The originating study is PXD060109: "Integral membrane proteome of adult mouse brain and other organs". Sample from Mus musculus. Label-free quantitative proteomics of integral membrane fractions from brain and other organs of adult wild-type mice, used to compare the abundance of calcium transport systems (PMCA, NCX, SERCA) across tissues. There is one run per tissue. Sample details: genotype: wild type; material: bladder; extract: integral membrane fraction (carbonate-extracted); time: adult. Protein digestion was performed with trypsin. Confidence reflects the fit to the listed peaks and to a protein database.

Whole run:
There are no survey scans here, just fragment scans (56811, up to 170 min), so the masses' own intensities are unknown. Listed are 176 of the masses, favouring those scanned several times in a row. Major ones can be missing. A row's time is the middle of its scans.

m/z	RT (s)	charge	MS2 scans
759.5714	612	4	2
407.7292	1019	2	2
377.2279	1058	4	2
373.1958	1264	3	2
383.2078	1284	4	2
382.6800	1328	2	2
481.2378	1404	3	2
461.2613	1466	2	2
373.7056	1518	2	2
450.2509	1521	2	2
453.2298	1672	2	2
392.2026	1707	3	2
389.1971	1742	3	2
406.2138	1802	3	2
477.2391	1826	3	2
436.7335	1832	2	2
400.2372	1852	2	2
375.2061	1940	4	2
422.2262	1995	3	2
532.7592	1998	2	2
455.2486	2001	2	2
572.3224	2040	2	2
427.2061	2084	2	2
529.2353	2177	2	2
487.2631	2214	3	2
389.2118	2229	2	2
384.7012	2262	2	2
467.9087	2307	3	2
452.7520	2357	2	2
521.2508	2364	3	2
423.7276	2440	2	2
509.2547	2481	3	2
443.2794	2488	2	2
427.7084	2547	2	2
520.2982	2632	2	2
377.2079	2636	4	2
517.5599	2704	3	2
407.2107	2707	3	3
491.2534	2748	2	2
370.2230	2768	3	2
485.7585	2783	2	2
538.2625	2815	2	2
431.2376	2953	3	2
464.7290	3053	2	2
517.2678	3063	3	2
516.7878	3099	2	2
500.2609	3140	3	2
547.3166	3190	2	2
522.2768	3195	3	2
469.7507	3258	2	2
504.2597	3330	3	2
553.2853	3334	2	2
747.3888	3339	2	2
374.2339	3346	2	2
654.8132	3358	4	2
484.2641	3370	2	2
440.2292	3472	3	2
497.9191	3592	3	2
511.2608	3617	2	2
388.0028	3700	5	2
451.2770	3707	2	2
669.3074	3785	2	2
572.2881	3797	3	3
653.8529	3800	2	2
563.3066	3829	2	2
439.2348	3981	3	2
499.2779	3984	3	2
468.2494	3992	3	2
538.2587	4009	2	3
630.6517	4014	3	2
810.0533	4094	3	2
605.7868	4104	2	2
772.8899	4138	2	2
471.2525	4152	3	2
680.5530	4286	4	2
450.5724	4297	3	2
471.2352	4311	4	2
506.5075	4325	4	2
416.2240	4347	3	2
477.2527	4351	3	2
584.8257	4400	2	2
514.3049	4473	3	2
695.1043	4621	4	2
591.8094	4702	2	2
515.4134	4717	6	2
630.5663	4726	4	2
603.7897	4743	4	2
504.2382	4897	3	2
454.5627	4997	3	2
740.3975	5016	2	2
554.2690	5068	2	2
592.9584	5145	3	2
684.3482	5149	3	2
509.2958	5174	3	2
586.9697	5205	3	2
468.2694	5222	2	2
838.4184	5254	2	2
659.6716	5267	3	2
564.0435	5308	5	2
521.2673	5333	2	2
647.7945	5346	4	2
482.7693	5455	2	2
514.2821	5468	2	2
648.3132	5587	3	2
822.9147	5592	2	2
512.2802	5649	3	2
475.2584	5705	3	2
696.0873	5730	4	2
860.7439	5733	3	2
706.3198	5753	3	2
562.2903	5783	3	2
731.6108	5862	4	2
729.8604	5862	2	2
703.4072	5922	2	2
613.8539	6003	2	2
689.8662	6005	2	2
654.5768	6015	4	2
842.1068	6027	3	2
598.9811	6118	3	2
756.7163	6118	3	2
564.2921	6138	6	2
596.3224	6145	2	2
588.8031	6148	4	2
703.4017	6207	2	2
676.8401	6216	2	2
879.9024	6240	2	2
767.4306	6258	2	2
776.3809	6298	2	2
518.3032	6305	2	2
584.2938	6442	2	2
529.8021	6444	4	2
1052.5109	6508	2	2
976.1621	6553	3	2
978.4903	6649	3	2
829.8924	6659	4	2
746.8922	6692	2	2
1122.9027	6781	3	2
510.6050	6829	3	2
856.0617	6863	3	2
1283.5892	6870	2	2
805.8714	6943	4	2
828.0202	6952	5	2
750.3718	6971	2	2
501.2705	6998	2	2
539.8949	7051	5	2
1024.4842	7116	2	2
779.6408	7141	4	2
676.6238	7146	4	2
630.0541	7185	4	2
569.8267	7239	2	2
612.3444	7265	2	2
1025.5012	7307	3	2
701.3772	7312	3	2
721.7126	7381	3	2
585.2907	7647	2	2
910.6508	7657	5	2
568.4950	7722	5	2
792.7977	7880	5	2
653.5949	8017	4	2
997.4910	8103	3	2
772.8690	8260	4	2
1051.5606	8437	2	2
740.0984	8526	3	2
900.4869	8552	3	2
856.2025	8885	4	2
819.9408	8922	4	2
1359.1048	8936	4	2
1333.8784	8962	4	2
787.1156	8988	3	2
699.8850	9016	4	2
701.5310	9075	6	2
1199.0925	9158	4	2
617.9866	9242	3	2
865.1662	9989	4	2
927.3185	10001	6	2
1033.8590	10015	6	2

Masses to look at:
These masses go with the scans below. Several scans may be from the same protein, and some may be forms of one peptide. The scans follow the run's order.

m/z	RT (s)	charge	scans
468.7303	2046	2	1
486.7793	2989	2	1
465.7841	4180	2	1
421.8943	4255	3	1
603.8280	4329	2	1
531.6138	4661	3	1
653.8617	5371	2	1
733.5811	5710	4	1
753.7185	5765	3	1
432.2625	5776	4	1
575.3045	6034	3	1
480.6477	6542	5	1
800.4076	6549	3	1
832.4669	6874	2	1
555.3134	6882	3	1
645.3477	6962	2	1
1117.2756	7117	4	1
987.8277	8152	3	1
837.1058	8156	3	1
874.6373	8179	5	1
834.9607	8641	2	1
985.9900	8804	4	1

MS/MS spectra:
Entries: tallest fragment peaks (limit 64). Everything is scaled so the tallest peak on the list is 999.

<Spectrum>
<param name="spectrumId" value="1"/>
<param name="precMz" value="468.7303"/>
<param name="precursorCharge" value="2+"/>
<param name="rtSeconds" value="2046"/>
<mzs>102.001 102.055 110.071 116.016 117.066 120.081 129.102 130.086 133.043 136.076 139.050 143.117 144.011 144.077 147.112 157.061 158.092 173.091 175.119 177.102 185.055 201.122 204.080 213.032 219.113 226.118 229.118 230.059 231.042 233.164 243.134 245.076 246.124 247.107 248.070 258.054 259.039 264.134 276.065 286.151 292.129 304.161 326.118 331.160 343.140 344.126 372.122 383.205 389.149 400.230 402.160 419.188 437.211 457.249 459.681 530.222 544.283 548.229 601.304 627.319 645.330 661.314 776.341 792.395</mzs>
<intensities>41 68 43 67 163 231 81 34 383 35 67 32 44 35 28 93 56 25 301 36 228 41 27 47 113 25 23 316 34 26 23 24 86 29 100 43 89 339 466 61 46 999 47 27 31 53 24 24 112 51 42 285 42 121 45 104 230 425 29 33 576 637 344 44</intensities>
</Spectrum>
Ions assigned: nothing assigned
Candidates, best first: no peptide assigned
Seems to contain ions of: C(+57.02)DLEDER, 2+, precursor 468.69. Ions: y1 175.119, b2 276.065, y2 304.161, b3 389.149, y3 419.188, y4 548.229, y5 661.314, y6 776.341

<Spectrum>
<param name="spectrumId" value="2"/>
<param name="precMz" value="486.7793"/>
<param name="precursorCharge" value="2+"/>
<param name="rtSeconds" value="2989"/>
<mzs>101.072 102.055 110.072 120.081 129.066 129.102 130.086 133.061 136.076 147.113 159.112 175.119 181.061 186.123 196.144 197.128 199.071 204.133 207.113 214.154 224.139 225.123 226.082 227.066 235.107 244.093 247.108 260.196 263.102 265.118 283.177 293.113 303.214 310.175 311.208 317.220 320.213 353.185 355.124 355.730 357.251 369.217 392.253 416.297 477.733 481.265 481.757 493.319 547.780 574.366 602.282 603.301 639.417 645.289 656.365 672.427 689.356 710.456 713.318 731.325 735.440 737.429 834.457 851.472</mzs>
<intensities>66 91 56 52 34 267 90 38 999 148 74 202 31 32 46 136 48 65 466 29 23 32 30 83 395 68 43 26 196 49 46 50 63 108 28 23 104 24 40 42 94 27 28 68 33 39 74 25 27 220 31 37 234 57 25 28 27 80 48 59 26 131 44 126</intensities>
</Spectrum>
Ions assigned:
147.113: y1 +K
260.196: y2 +L
357.251: y3 +P
639.417: y6 +PGK
320.213: y6^2
710.456: y7 +A
355.730: y7^2
263.102: b2 +DF
129.102: y1-H2O
130.086: y1-NH3
235.107: a2
283.177: int(PGK)
120.081: imm F
Candidates, best first:
- DFAPGKPLK (confidence 99%)
Probable co-eluting peptide: AYEDQNYSALKR, 3+, precursor 486.57. Ions: y1 175.119, y2 303.214, y3 416.297, y5 574.366, y6 737.429, y7 851.472

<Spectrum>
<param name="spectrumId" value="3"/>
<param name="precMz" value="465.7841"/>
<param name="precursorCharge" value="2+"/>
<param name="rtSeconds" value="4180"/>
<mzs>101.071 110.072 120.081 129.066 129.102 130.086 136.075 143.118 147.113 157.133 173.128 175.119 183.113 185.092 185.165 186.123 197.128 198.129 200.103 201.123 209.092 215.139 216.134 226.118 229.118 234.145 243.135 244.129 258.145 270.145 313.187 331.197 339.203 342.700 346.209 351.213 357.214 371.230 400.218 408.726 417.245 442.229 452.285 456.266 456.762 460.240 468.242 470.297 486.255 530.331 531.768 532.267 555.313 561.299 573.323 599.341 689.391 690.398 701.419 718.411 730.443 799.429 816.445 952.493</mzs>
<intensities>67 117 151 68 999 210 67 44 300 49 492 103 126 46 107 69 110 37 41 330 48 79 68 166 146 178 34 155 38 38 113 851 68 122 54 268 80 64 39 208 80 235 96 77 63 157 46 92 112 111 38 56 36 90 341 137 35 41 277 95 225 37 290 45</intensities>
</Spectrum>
Ions assigned:
147.113: y1 +K
346.209: y3 +AQ
417.245: y4 +A
530.331: y5 +L
730.443: y7 +SI
201.123: b2 +SL
129.102: y1-H2O
130.086: y1-NH3
258.145: y2-NH3
400.218: y4-NH3
357.214: y7-NH3^2
183.113: b2-H2O
270.145: b3-H2O
173.128: a2
101.071: imm Q
Candidates, best first:
- SLSILAAQK (confidence 99%)

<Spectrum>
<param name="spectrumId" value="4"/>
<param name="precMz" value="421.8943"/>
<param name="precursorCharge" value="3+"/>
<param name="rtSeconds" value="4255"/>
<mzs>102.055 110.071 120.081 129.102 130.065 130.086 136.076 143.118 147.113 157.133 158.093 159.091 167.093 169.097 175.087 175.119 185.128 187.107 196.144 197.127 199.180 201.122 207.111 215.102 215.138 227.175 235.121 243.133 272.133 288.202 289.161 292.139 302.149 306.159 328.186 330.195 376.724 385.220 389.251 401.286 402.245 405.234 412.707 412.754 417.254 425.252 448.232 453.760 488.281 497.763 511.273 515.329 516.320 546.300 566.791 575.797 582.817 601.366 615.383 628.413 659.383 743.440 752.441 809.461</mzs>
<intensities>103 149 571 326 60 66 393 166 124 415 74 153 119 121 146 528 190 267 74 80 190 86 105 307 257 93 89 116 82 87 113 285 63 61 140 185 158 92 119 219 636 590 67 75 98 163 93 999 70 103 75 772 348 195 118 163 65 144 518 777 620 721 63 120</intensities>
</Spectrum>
Ions assigned:
175.119: y1 +R
288.202: y2 +I
401.286: y3 +I
615.383: y5 +VD
809.461: y6 +H(+57.02)
405.234: y6^2
453.760: y7^2 +P
511.273: y8^2 +D
575.797: y9^2 +E
243.133: b2 +LE
158.093: y1-NH3
566.791: y9-H2O^2
215.138: a2
328.186: int(VDI)
102.055: imm E
110.071: imm H
Candidates, best first:
- LEDPH(+57.02)VDIIR (confidence 65%)
- LED(+57.02)PHVDIIR (confidence 5%)
- anything else (confidence 30%)

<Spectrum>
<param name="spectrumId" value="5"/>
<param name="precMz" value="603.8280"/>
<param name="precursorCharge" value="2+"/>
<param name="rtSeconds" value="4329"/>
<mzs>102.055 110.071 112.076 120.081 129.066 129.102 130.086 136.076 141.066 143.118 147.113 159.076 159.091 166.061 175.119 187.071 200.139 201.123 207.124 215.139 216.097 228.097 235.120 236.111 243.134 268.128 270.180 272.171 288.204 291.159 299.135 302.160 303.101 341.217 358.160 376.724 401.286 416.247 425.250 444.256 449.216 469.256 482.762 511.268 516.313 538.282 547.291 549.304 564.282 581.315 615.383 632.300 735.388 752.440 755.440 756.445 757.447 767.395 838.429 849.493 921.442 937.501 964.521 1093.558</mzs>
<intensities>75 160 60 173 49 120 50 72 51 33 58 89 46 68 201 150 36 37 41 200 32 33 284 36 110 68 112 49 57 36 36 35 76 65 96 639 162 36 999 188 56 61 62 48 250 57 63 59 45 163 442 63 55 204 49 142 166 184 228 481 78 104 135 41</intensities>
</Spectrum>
Ions assigned:
175.119: y1 +R
288.204: y2 +I
401.286: y3 +I
516.313: y4 +D
615.383: y5 +V
752.440: y6 +H
376.724: y6^2
849.493: y7 +P
425.250: y7^2
964.521: y8 +D
482.762: y8^2
1093.558: y9 +E
243.134: b2 +LE
358.160: b3 +D
416.247: y7-H2O^2
538.282: y9-H2O^2
215.139: a2
207.124: int(PH-CO)
235.120: int(PH)
449.216: int(DPHV)
102.055: imm E
110.071: imm H
Candidates, best first:
- LEDPHVDIIR (confidence 99%)

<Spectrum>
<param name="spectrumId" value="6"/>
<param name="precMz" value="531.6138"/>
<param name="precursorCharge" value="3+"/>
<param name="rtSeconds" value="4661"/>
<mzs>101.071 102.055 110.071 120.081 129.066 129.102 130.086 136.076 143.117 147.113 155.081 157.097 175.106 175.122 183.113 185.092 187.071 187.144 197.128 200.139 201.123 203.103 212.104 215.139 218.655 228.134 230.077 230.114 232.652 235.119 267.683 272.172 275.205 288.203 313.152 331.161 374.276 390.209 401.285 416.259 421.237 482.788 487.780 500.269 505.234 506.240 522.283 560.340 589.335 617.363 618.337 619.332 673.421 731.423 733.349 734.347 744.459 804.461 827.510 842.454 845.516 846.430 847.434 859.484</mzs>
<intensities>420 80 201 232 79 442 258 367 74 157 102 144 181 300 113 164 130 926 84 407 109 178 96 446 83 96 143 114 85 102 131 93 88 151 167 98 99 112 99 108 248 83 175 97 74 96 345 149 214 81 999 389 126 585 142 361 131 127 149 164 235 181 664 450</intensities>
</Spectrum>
Ions assigned:
147.113: y1 +K
275.205: y2 +K
374.276: y3 +V
560.340: y5 +AD
673.421: y6 +L
744.459: y7 +A
845.516: y8 +T
228.134: b2 +NL
129.102: y1-H2O
130.086: y1-NH3
200.139: a2
101.071: imm Q
136.076: imm Y
Candidates, best first:
- NLDNYQTALADVKK (confidence 99%)

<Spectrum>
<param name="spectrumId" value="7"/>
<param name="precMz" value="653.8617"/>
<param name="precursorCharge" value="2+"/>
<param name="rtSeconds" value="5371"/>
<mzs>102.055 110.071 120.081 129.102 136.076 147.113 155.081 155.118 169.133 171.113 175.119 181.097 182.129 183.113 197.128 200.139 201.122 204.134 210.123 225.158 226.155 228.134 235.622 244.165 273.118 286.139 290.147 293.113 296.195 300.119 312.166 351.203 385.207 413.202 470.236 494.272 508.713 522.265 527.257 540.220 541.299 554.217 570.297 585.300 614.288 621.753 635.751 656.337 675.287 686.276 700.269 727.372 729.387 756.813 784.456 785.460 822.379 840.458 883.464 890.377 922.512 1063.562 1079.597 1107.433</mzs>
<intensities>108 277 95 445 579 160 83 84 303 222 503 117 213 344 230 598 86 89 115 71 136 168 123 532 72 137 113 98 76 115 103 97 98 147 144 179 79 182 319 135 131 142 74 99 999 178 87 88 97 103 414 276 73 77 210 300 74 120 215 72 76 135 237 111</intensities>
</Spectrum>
Ions assigned:
147.113: y1 +K
204.134: y2 +G
351.203: y3 +F
585.300: y5 +YA
656.337: y6 +A
883.464: y8 +VQ
1079.597: y10 +PV
228.134: b2 +QV
129.102: y1-H2O
210.123: b2-H2O
200.139: a2
296.195: int(VPV)
120.081: imm F
136.076: imm Y
Candidates, best first:
- QVPVVQAYAFGK (confidence 99%)

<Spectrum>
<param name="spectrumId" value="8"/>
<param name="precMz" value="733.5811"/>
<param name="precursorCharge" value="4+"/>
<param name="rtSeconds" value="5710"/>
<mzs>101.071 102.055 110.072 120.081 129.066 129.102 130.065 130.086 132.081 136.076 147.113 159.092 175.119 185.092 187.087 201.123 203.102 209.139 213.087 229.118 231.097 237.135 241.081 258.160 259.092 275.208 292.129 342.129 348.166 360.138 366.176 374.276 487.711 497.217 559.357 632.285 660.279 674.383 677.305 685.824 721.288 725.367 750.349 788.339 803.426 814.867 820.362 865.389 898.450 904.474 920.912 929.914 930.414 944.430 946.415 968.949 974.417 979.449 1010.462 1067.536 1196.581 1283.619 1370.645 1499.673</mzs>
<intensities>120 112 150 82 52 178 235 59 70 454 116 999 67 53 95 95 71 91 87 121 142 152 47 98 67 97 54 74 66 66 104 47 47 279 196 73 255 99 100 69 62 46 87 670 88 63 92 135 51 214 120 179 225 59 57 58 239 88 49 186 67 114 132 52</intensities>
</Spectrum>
Ions assigned:
147.113: y1 +K
275.208: y2 +K
374.276: y3 +V
559.357: y5 +GQ
674.383: y6 +D
803.426: y7 +E
904.474: y8 +T
1067.536: y9 +Y
1196.581: y10 +E
1283.619: y11 +S
1370.645: y12 +S
685.824: y12^2
1499.673: y13 +E
750.349: y13^2
814.867: y14^2 +E
865.389: y15^2 +T
929.914: y16^2 +E
979.449: y17^2 +V
237.135: b2 +HV
366.176: b3 +E
497.217: b4 +M
660.279: b5 +Y
788.339: b6 +Q
974.417: b7 +W
487.711: b7^2
129.102: y1-H2O
130.086: y1-NH3
677.305: y12-NH3^2
920.912: y16-H2O^2
348.166: b3-H2O
209.139: a2
632.285: a5
201.123: int(VE-CO)
203.102: int(ET-CO)
213.087: int(ET-H2O)
229.118: int(VE)
231.097: int(ET)
241.081: int(EE-H2O)
259.092: int(EE)
292.129: int(YQ)
342.129: int(ETE-H2O)
360.138: int(ETE)
101.071: imm Q
102.055: imm E
110.072: imm H
136.076: imm Y
159.092: imm W
930.414: y16^2 iso1
Candidates, best first:
- HVEMYQWVETEESSEYTEDGQVKK (confidence 99%)

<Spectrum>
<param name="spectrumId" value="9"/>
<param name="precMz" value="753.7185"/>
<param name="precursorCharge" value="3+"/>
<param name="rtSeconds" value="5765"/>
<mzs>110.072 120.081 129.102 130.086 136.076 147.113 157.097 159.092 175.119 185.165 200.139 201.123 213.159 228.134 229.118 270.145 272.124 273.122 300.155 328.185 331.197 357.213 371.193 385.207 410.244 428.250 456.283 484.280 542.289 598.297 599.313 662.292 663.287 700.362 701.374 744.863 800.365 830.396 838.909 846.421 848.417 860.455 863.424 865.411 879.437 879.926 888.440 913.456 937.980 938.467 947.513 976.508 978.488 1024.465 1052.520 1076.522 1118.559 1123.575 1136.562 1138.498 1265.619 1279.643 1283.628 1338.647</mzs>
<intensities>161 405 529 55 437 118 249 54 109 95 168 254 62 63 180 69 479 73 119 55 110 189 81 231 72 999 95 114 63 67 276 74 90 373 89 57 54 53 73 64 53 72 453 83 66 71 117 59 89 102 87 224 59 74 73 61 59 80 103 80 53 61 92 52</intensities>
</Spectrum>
Ions assigned:
147.113: y1 +K
331.197: y3 +PS
428.250: y4 +P
542.289: y5 +N
599.313: y6 +G
700.362: y7 +T
863.424: y8 +Y
976.508: y9 +L
1123.575: y10 +F
838.909: y16^2
888.440: y17^2 +V
937.980: y18^2 +V
157.097: b2 +GV
272.124: b3 +D
385.207: b4 +I
484.280: b5 +V
1136.562: b12
1283.628: b13 +F
130.086: y1-NH3
410.244: y4-H2O
830.396: y16-NH3^2
879.437: y17-H2O^2
879.926: y17-NH3^2
1118.559: b12-H2O
1265.619: b13-H2O
129.102: a2
357.213: a4
456.283: a5
185.165: int(IV-CO)
201.123: int(DI-CO)
213.159: int(IV)
229.118: int(DI)
328.185: int(VDI)
110.072: imm H
120.081: imm F
136.076: imm Y
Candidates, best first:
- GVDIVVGGHSNTFLYTGNPPSK (confidence 99%)

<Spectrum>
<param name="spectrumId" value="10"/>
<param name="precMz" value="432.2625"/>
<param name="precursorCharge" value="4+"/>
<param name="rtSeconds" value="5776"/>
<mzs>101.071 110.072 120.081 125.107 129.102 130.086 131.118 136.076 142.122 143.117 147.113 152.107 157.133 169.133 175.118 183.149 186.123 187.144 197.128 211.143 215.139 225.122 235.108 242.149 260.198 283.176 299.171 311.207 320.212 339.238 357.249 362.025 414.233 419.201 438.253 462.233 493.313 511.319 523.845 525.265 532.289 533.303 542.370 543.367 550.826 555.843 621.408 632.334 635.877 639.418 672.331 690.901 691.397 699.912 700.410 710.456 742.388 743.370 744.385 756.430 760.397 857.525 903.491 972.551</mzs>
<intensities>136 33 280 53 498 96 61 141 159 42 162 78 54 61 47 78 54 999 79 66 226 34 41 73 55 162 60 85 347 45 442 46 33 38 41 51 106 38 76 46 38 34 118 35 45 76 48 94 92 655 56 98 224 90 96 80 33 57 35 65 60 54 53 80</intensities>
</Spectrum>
Compared with scan 2, this peptide measures about 753.48 Da heavier. Recurring here: that scan's y1, y2, y3, y6, y6^2 and y7.
Ions assigned:
147.113: y1 +K
260.198: y2 +L
357.249: y3 +P
542.370: y5 +GK
639.418: y6 +P
320.212: y6^2
710.456: y7 +A
857.525: y8 +F
972.551: y9 +D
550.826: y10^2 +K
635.877: y12^2 +GL
699.912: y13^2 +Q
215.139: b2 +LT
129.102: y1-H2O
130.086: y1-NH3
339.238: y3-H2O
690.901: y13-H2O^2
691.397: y13-NH3^2
197.128: b2-H2O
187.144: a2
183.149: int(PL-CO)
186.123: int(GK)
211.143: int(PL)
242.149: int(IQ)
283.176: int(PGK)
299.171: int(IQG)
414.233: int(GLKD)
462.233: int(KDFA)
493.313: int(PGKPL)
101.071: imm Q
120.081: imm F
700.410: y13^2 iso1
Candidates, best first:
- LTIQGLKDFAPGKPLK (confidence 99%)

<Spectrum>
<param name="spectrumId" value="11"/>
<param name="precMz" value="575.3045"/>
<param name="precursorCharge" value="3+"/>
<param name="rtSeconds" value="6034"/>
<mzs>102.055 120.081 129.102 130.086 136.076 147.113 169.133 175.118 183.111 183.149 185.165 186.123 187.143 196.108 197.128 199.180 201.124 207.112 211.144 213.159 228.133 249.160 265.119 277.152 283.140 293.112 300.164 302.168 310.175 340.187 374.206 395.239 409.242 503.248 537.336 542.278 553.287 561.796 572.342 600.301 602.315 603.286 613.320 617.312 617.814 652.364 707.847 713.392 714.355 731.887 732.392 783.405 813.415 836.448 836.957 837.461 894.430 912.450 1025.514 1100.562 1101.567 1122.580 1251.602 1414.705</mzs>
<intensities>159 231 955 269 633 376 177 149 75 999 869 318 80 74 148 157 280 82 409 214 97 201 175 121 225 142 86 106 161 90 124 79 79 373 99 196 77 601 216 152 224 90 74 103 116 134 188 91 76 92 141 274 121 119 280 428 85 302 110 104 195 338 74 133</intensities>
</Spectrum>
Ions assigned:
147.113: y1 +K
310.175: y2 +Y
409.242: y3 +V
537.336: y4 +K
652.364: y5 +D
783.405: y6 +M
912.450: y7 +E
1122.580: y9 +PL
561.796: y9^2
707.847: y11^2 +YE
542.278: y13^3 +PI
197.128: b2 +VP
602.315: b5 +IYE
129.102: y1-H2O
130.086: y1-NH3
894.430: y7-H2O
553.287: y9-NH3^2
617.312: y10-H2O^2
169.133: a2
340.187: int(EPL)
374.206: int(PIY)
503.248: int(PIYE)
600.301: int(PIYEP)
102.055: imm E
136.076: imm Y
617.814: y10-H2O^2 iso1
Candidates, best first:
- VPIYEPLEMDKVYK (confidence 99%)

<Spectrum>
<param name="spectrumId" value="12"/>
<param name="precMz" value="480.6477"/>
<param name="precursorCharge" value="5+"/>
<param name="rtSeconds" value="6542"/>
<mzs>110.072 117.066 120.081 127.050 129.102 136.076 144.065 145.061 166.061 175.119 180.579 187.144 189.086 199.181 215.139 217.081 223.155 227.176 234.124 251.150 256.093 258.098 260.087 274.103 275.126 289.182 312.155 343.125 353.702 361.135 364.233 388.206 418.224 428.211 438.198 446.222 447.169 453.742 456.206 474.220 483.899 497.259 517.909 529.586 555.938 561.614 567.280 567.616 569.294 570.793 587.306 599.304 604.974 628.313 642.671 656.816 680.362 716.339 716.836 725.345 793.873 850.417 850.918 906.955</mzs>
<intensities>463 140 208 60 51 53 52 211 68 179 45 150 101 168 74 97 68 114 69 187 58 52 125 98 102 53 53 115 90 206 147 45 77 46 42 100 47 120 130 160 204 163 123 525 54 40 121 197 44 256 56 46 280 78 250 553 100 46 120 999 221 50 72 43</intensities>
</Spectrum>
Ions assigned:
175.119: y1 +R
289.182: y4^2 +VFR
353.702: y5^2 +E
418.224: y6^2 +E
453.742: y7^2 +A
497.259: y8^2 +S
570.793: y9^2 +F
628.313: y10^2 +D
656.816: y11^2 +G
725.345: y12^2 +H
483.899: y12^3
793.873: y13^2 +H
529.586: y13^3
850.417: y14^2 +L
567.280: y14^3
906.955: y15^2 +L
604.974: y15^3
642.671: y16^3 +L
680.362: y17^3 +L
145.061: b2 +SG
260.087: b3 +D
361.135: b4 +T
474.220: b5 +L
587.306: b6 +L
716.339: y12-H2O^2
716.836: y12-NH3^2
127.050: b2-H2O
343.125: b4-H2O
456.206: b5-H2O
569.294: b6-H2O
117.066: a2
446.222: a5
187.144: int(TL-CO)
189.086: int(DT-CO)
199.181: int(LL-CO)
215.139: int(TL)
217.081: int(DT)
223.155: int(LH-CO)
227.176: int(LL)
251.150: int(LH)
256.093: int(GDT-H2O)
274.103: int(GDT)
275.126: int(HH)
364.233: int(LLH)
388.206: int(LHH)
447.169: int(HHGD)
110.072: imm H
120.081: imm F
567.616: y14^3 iso1
850.918: y14^2 iso1
Candidates, best first:
- SGDTLLLLHHGDFSAEEVFRR (confidence 99%)

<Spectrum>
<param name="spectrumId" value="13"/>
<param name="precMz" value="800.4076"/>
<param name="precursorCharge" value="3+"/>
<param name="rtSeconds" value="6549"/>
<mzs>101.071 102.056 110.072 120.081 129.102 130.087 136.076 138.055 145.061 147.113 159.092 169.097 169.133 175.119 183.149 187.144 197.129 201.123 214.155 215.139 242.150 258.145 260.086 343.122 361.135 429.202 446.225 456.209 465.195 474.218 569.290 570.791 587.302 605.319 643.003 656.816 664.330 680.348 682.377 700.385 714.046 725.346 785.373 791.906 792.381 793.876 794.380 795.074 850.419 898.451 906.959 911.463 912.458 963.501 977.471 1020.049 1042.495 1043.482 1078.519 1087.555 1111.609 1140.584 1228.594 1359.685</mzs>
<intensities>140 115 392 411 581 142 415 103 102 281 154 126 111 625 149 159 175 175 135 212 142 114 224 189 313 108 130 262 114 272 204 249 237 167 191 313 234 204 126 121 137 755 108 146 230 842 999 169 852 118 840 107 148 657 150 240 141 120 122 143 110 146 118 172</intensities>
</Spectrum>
Same neutral mass as scan 12, in a different charge state and at about the same time. The peaks in common include scan 12's b6, y1, y9^2, y11^2, y12^2, y13^2, y14^2 and y15^2.
Ions assigned:
175.119: y1 +R
1140.584: y9
570.791: y9^2
656.816: y11^2 +GD
725.346: y12^2 +H
793.876: y13^2 +H
850.419: y14^2 +L
906.959: y15^2 +L
963.501: y16^2 +L
1020.049: y17^2 +L
714.046: y18^3 +T
145.061: b2 +SG
260.086: b3 +D
361.135: b4 +T
474.218: b5 +L
587.302: b6 +L
700.385: b7 +L
898.451: y15-NH3^2
343.122: b4-H2O
456.209: b5-H2O
569.290: b6-H2O
682.377: b7-H2O
446.225: a5
187.144: int(TL-CO)
197.129: int(TL-H2O)
215.139: int(TL)
102.056: imm E
110.072: imm H
120.081: imm F
794.380: y13^2 iso1
Candidates, best first:
- SGDTLLLLHHGDFSAEEVFRR (confidence 99%)

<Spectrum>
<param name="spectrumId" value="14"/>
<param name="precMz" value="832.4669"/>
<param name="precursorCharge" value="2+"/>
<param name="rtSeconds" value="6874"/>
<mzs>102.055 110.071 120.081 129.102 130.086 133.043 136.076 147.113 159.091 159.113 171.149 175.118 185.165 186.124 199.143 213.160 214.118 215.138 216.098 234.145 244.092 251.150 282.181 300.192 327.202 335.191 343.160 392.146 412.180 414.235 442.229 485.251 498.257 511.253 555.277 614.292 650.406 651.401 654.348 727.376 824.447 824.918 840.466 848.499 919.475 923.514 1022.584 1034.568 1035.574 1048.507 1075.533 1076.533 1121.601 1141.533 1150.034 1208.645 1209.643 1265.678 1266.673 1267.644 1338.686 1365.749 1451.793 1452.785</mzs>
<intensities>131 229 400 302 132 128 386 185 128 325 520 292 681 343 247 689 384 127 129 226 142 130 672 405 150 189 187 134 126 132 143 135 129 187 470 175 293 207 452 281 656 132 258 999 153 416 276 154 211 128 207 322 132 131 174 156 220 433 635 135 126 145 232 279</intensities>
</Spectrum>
Ions assigned:
147.113: y1 +K
234.145: y2 +S
335.191: y3 +T
498.257: y4 +Y
555.277: y5 +G
654.348: y6 +V
824.447: y8 +GI
923.514: y9 +V
1022.584: y10 +V
1208.645: y12 +GE
1265.678: y13 +G
1451.793: y15 +SV
213.160: b2 +VL
300.192: b3 +S
840.466: b9
129.102: y1-H2O
130.086: y1-NH3
282.181: b3-H2O
185.165: a2
171.149: int(VV-CO)
199.143: int(VV)
214.118: int(VGG)
244.092: int(GGE)
327.202: int(GIVG)
343.160: int(VGGE)
102.055: imm E
136.076: imm Y
1209.643: y12 iso1
1266.673: y13 iso1
1452.785: y15 iso1
Candidates, best first:
- VLSVGGEVVGIVGYTSK (confidence 99%)

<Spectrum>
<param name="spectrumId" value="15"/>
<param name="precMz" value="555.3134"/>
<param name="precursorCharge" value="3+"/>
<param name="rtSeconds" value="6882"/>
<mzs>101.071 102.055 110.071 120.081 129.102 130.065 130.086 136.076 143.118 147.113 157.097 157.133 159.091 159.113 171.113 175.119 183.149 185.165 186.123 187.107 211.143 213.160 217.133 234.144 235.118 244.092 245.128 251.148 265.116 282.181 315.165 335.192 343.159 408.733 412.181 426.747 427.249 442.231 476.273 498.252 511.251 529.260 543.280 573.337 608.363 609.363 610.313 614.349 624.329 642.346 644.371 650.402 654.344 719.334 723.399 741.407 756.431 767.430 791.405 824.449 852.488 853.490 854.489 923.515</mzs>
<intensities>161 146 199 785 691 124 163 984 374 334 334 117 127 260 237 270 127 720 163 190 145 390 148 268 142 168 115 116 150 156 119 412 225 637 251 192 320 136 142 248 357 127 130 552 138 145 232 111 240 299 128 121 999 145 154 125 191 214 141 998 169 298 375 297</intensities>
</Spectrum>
The same neutral mass as scan 14, at another charge and at about the same time. The peaks in common include scan 14's b2, y1, y2, y3, y4, y6, y8 and y9.
Ions assigned:
147.113: y1 +K
234.144: y2 +S
335.192: y3 +T
498.252: y4 +Y
654.344: y6 +VG
767.430: y7 +I
824.449: y8 +G
923.515: y9 +V
213.160: b2 +VL
642.346: b7
741.407: b8 +V
129.102: y1-H2O
130.086: y1-NH3
282.181: b3-H2O
624.329: b7-H2O
723.399: b8-H2O
185.165: a2
614.349: a7
244.092: int(GGE)
343.159: int(VGGE)
102.055: imm E
136.076: imm Y
Candidates, best first:
- VLSVGGEVVGIVGYTSK (confidence 99%)

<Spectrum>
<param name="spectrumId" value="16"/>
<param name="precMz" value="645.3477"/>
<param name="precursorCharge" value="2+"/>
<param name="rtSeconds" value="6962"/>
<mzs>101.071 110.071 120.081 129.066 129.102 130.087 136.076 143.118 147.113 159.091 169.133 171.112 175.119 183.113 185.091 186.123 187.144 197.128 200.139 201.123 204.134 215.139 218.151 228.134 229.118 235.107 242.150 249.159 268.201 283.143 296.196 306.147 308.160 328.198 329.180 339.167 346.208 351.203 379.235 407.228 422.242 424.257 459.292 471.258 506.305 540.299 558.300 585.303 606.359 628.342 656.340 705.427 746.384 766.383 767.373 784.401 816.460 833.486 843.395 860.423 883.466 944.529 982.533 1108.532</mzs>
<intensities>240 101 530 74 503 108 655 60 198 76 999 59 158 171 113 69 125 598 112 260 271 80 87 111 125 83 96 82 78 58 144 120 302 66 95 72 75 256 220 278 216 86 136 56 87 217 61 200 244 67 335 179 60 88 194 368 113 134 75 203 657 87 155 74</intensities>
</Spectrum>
Relative to scan 7, this peptide measures about 17.03 Da lighter. Recurring here: scan 7's y1, y2, y3, y5, y6 and y8.
Ions assigned:
147.113: y1 +K
204.134: y2 +G
351.203: y3 +F
422.242: y4 +A
585.303: y5 +Y
656.340: y6 +A
784.401: y7 +Q
883.466: y8 +V
982.533: y9 +V
540.299: y10^2 +P
308.160: b3 +(-17.03)-QVP
407.228: b4 +V
129.102: y1-H2O
130.087: y1-NH3
186.123: y2-H2O
767.373: y7-NH3
183.113: a2
379.235: a4
169.133: int(VP-CO)
197.128: int(VP)
200.139: int(VQ-CO)
228.134: int(VQ)
235.107: int(AY)
296.196: int(VPV)
306.147: int(AYA)
424.257: int(PVVQ)
101.071: imm Q
120.081: imm F
136.076: imm Y
Candidates, best first:
- (-17.03)-QVPVVQAYAFGK (confidence 99%)
Probable co-eluting peptide: IKNDFQNLQQVFLQAK, 3+, precursor 645.35. Ions: y2 218.151, y3 346.208, y4 459.292, b4 471.258, y5 606.359, y6 705.427, b6 746.384, y7 833.486, b7 860.423

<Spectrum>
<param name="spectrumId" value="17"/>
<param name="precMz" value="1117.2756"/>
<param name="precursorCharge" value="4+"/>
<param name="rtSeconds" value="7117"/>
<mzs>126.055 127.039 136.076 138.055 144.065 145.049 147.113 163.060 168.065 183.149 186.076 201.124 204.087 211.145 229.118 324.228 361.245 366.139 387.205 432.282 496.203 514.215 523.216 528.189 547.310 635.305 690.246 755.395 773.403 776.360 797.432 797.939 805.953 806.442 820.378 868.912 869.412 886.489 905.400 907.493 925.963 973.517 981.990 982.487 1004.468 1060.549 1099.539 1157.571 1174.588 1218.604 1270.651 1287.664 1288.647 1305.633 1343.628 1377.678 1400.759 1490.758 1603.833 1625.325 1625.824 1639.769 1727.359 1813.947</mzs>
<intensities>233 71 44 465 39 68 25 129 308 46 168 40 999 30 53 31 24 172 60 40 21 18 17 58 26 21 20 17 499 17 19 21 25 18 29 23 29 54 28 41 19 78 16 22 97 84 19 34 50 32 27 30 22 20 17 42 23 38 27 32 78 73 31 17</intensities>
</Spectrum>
Ions assigned: nothing assigned
Candidates, best first: no reliable match

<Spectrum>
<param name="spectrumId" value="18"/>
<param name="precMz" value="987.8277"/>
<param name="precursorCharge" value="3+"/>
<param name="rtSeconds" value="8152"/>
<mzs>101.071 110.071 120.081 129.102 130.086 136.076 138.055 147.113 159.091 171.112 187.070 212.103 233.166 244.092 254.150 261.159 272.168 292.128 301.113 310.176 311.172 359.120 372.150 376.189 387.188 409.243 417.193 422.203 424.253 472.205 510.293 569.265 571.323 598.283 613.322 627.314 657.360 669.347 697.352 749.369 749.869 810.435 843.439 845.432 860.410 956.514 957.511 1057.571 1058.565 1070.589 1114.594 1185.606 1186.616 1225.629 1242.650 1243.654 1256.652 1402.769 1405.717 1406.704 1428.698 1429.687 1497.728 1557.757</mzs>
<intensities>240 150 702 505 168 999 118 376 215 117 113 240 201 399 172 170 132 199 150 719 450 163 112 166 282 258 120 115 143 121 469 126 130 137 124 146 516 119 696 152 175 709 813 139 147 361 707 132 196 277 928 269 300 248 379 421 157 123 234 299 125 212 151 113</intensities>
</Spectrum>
Ions assigned:
147.113: y1 +K
310.176: y2 +Y
409.243: y3 +V
510.293: y4 +T
657.360: y5 +F
843.439: y6 +W
1057.571: y8 +TI
1114.594: y9 +G
1242.650: y10 +Q
1405.717: y11 +Y
387.188: b3 +KEE
598.283: b5 +PN
697.352: b6 +V
810.435: b7 +L
957.511: b8 +F
1070.589: b9 +L
1185.606: b10 +D
1256.652: b11 +A
1428.698: b13 +GD
860.410: b15^2 +QY
129.102: y1-H2O
130.086: y1-NH3
1225.629: y10-NH3
613.322: y10-NH3^2
187.070: int(DA)
212.103: int(PN)
233.166: int(LF-CO)
244.092: int(DQ)
261.159: int(LF)
292.128: int(QY)
301.113: int(GDQ)
311.172: int(PNV)
359.120: int(DAGD)
372.150: int(AGDQ)
376.189: int(FLD)
424.253: int(PNVL)
571.323: int(PNVLF)
101.071: imm Q
120.081: imm F
136.076: imm Y
159.091: imm W
1186.616: b10 iso1
1243.654: y10 iso1
Candidates, best first:
- KEEPNVLFLDAGDQYQGTIWFTVYK (confidence 99%)

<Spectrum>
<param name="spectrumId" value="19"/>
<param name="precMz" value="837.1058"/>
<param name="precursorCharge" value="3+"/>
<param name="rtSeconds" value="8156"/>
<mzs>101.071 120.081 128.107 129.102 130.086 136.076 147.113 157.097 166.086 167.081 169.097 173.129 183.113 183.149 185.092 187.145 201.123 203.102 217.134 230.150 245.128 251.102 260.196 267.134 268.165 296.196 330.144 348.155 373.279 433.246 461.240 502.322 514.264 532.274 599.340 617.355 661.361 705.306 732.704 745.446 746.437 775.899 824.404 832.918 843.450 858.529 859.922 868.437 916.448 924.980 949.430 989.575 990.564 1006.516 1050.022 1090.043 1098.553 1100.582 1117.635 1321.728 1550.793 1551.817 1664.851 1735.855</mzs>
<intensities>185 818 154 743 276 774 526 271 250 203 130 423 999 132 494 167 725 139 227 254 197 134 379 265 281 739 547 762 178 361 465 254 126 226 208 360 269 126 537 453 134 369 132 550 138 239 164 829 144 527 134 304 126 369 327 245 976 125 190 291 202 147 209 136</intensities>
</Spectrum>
Ions assigned:
147.113: y1 +K
260.196: y2 +L
373.279: y3 +L
187.145: y3^2
502.322: y4 +E
617.355: y5 +D
745.446: y6 +K
858.529: y7 +I
989.575: y8 +M
1117.635: y9 +Q
1321.728: y11 +GF
1550.793: y14 +GGD
775.899: y14^2
1664.851: y15 +N
832.918: y15^2
1735.855: y16 +A
868.437: y16^2
924.980: y17^2 +L
1006.516: y18^2 +Y
1050.022: y19^2 +S
1098.553: y20^2 +P
732.704: y20^3
201.123: b2 +VT
661.361: b6
129.102: y1-H2O
130.086: y1-NH3
599.340: y5-H2O
1100.582: y9-NH3
824.404: y15-NH3^2
859.922: y16-NH3^2
1090.043: y20-NH3^2
183.113: b2-H2O
296.196: b3-H2O
173.129: a2
157.097: int(PS-CO)
167.081: int(PS-H2O)
185.092: int(PS)
251.102: int(SY)
330.144: int(PSY-H2O)
348.155: int(PSY)
461.240: int(LPSY)
532.274: int(PSYLA)
101.071: imm Q
120.081: imm F
136.076: imm Y
Candidates, best first:
- VTLPSYLANGGDGFQMIKDELLK (confidence 99%)

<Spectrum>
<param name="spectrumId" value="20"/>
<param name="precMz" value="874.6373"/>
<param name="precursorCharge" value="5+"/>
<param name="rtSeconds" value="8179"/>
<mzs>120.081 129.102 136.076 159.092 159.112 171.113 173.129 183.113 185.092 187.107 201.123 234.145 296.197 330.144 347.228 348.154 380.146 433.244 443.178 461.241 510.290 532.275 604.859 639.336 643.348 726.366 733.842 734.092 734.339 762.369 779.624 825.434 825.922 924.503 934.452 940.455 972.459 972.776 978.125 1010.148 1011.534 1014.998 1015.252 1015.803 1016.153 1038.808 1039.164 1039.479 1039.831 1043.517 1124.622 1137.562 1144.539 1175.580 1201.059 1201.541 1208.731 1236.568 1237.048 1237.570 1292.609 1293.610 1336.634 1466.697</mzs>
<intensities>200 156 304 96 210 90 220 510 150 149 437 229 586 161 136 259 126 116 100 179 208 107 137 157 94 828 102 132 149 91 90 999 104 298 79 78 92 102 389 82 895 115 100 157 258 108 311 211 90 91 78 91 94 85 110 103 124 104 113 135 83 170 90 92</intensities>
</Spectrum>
Ions assigned:
234.145: y2 +SK
347.228: y3 +I
510.290: y4 +Y
639.336: y5 +E
726.366: y6 +S
825.434: y7 +V
924.503: y8 +V
1011.534: y9 +S
1124.622: y10 +I
1137.562: y31^3
201.123: b2 +VT
129.102: y1-H2O
183.113: b2-H2O
296.197: b3-H2O
643.348: b6-H2O
173.129: a2
159.112: int(SV-CO)
185.092: int(PS)
187.107: int(SV)
330.144: int(PSY-H2O)
348.154: int(PSY)
380.146: int(SEY)
461.241: int(LPSY)
532.275: int(PSYLA)
120.081: imm F
136.076: imm Y
Candidates, best first:
- VTLPSYLANGGDGFQMIKDELLKHDSGDQDISVVSEYISK (confidence 90%)

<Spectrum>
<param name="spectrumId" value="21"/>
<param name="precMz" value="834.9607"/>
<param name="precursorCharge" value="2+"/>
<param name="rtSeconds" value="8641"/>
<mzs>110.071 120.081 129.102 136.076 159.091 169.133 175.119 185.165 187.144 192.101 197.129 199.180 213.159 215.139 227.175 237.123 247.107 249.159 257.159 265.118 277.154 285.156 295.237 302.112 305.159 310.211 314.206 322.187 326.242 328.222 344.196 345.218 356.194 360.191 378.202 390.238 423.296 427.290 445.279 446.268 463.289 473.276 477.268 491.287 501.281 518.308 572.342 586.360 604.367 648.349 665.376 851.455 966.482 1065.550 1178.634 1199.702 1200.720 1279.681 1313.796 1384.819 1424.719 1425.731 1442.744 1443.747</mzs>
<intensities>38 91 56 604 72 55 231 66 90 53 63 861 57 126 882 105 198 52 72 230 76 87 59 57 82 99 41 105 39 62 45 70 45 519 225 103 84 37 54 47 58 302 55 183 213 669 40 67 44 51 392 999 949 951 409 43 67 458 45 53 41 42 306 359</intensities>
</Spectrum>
Ions assigned:
175.119: y1 +R
322.187: y2 +F
518.308: y4 +PV
665.376: y5 +F
851.455: y6 +W
966.482: y7 +D
1065.550: y8 +V
1178.634: y9 +L
1279.681: y10 +T
1442.744: y11 +Y
227.175: b2 +IL
390.238: b3 +Y
491.287: b4 +T
604.367: b5 +L
305.159: y2-NH3
501.281: y4-NH3
648.349: y5-NH3
1425.731: y11-NH3
473.276: b4-H2O
586.360: b5-H2O
199.180: a2
463.289: a4
169.133: int(PV-CO)
185.165: int(LV-CO)
187.144: int(TL-CO)
197.129: int(PV)
213.159: int(LV)
215.139: int(TL)
237.123: int(YT-CO)
247.107: int(YT-H2O)
249.159: int(LY-CO)
265.118: int(YT)
277.154: int(LY)
302.112: int(DW)
314.206: int(TLV)
344.196: int(FPV)
360.191: int(LYT-H2O)
378.202: int(LYT)
477.268: int(YTLV)
120.081: imm F
136.076: imm Y
159.091: imm W
1443.747: y11 iso1
Candidates, best first:
- ILYTLVDWFPVFR (confidence 99%)

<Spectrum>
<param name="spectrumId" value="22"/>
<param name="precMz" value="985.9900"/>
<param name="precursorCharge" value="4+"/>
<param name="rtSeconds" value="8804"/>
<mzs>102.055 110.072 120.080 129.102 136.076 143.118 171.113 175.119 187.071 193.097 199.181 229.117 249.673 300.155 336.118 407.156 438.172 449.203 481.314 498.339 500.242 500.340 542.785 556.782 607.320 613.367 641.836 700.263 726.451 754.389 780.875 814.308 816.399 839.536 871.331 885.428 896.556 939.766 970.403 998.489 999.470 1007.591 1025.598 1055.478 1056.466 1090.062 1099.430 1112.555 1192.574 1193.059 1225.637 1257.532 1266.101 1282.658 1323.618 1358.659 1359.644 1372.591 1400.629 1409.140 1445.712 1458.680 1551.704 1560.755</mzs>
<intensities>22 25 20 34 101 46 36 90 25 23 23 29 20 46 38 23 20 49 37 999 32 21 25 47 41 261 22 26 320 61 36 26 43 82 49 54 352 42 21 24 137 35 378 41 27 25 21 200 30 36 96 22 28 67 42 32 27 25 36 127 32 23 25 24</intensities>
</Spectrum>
Ions assigned:
175.119: y1 +R
498.339: y4 +PLL
249.673: y4^2
613.367: y5 +D
726.451: y6 +I
839.536: y7 +L
896.556: y8 +G
1025.598: y9 +E
1090.062: y20^2
1358.659: y25^2
171.113: b2 +GL
300.155: b3 +E
607.320: b6 +VAH
754.389: b7 +F
885.428: b8 +M
999.470: b9 +N
500.242: b9^2
1112.555: b10 +I
556.782: b10^2
1225.637: b11 +L
1282.658: b12 +G
641.836: b12^2
1445.712: b13 +Y
1560.755: b14 +D
780.875: b14^2
816.399: b15^2 +A
1192.574: b22^2
1266.101: b23^2 +F
1323.618: b24^2 +D
1409.140: b26^2 +NG
939.766: b26^3
1458.680: b27^2 +V
1551.704: b29^2 +EG
481.314: y4-NH3
1007.591: y9-H2O
1400.629: b26-NH3^2
143.118: a2
187.071: int(DA)
229.117: int(EV)
336.118: int(GYD)
407.156: int(GYDA)
438.172: int(GNHE)
449.203: int(LGYD)
102.055: imm E
110.072: imm H
120.080: imm F
136.076: imm Y
Candidates, best first:
- GLEVAHFMNILGYDAMALGNHEFDNGVEGLIDPLLR (confidence 99%)

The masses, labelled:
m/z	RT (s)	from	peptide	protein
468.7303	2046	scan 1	unknown	-
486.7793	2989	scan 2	DFAPGKPLK	Aco2
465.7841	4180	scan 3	SLSILAAQK	Kcnmb1
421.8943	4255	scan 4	LEDPH(+57.02)VDIIR (uncertain)	Tmem43, if the peptide is right
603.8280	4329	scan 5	LEDPHVDIIR	Tmem43
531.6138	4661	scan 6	NLDNYQTALADVKK	Kcnmb1
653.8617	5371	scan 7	QVPVVQAYAFGK	Nt5e
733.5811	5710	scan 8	HVEMYQWVETEESSEYTEDGQVKK	Tmem43
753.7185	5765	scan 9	GVDIVVGGHSNTFLYTGNPPSK	Nt5e
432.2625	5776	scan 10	LTIQGLKDFAPGKPLK	Aco2
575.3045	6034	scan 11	VPIYEPLEMDKVYK	Nt5e
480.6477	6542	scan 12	SGDTLLLLHHGDFSAEEVFRR	Tmem43
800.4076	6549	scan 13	SGDTLLLLHHGDFSAEEVFRR	Tmem43
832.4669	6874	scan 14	VLSVGGEVVGIVGYTSK	Nt5e
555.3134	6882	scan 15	VLSVGGEVVGIVGYTSK	Nt5e
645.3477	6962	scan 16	(-17.03)-QVPVVQAYAFGK	Nt5e
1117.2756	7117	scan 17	unknown	-
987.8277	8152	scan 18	KEEPNVLFLDAGDQYQGTIWFTVYK	Nt5e
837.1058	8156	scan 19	VTLPSYLANGGDGFQMIKDELLK	Nt5e
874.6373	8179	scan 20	VTLPSYLANGGDGFQMIKDELLKHDSGDQDISVVSEYISK	Nt5e
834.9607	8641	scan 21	ILYTLVDWFPVFR	Tmem43
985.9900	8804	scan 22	GLEVAHFMNILGYDAMALGNHEFDNGVEGLIDPLLR	Nt5e

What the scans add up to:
- Scans 2 and 10: 2 peptides of Aconitate hydratase, mitochondrial (Aco2, Q99KI0). These scans cover residues 724-739 of its 780 residues.
- Scans 3 and 6: 2 peptides of Calcium-activated potassium channel subunit beta-1 (Kcnmb1, Q8CAE3). These scans cover residues 109-122 and 183-191 of its 191 residues.
- Scans 5, 8, 12, 13 and 21: 4 peptides of Transmembrane protein 43 (Tmem43, Q9DBS1). These scans cover residues 118-141, 211-220, 279-299 and 329-341 of its 400 residues. Scan 4 may belong here too.
- Scans 7, 9, 11, 14, 15, 16, 18, 19, 20 and 22: 8 peptides of 5'-nucleotidase (Nt5e, Q61503). These scans cover residues 75-135, 165-181, 237-258, 276-287 and 483-536 of its 576 residues.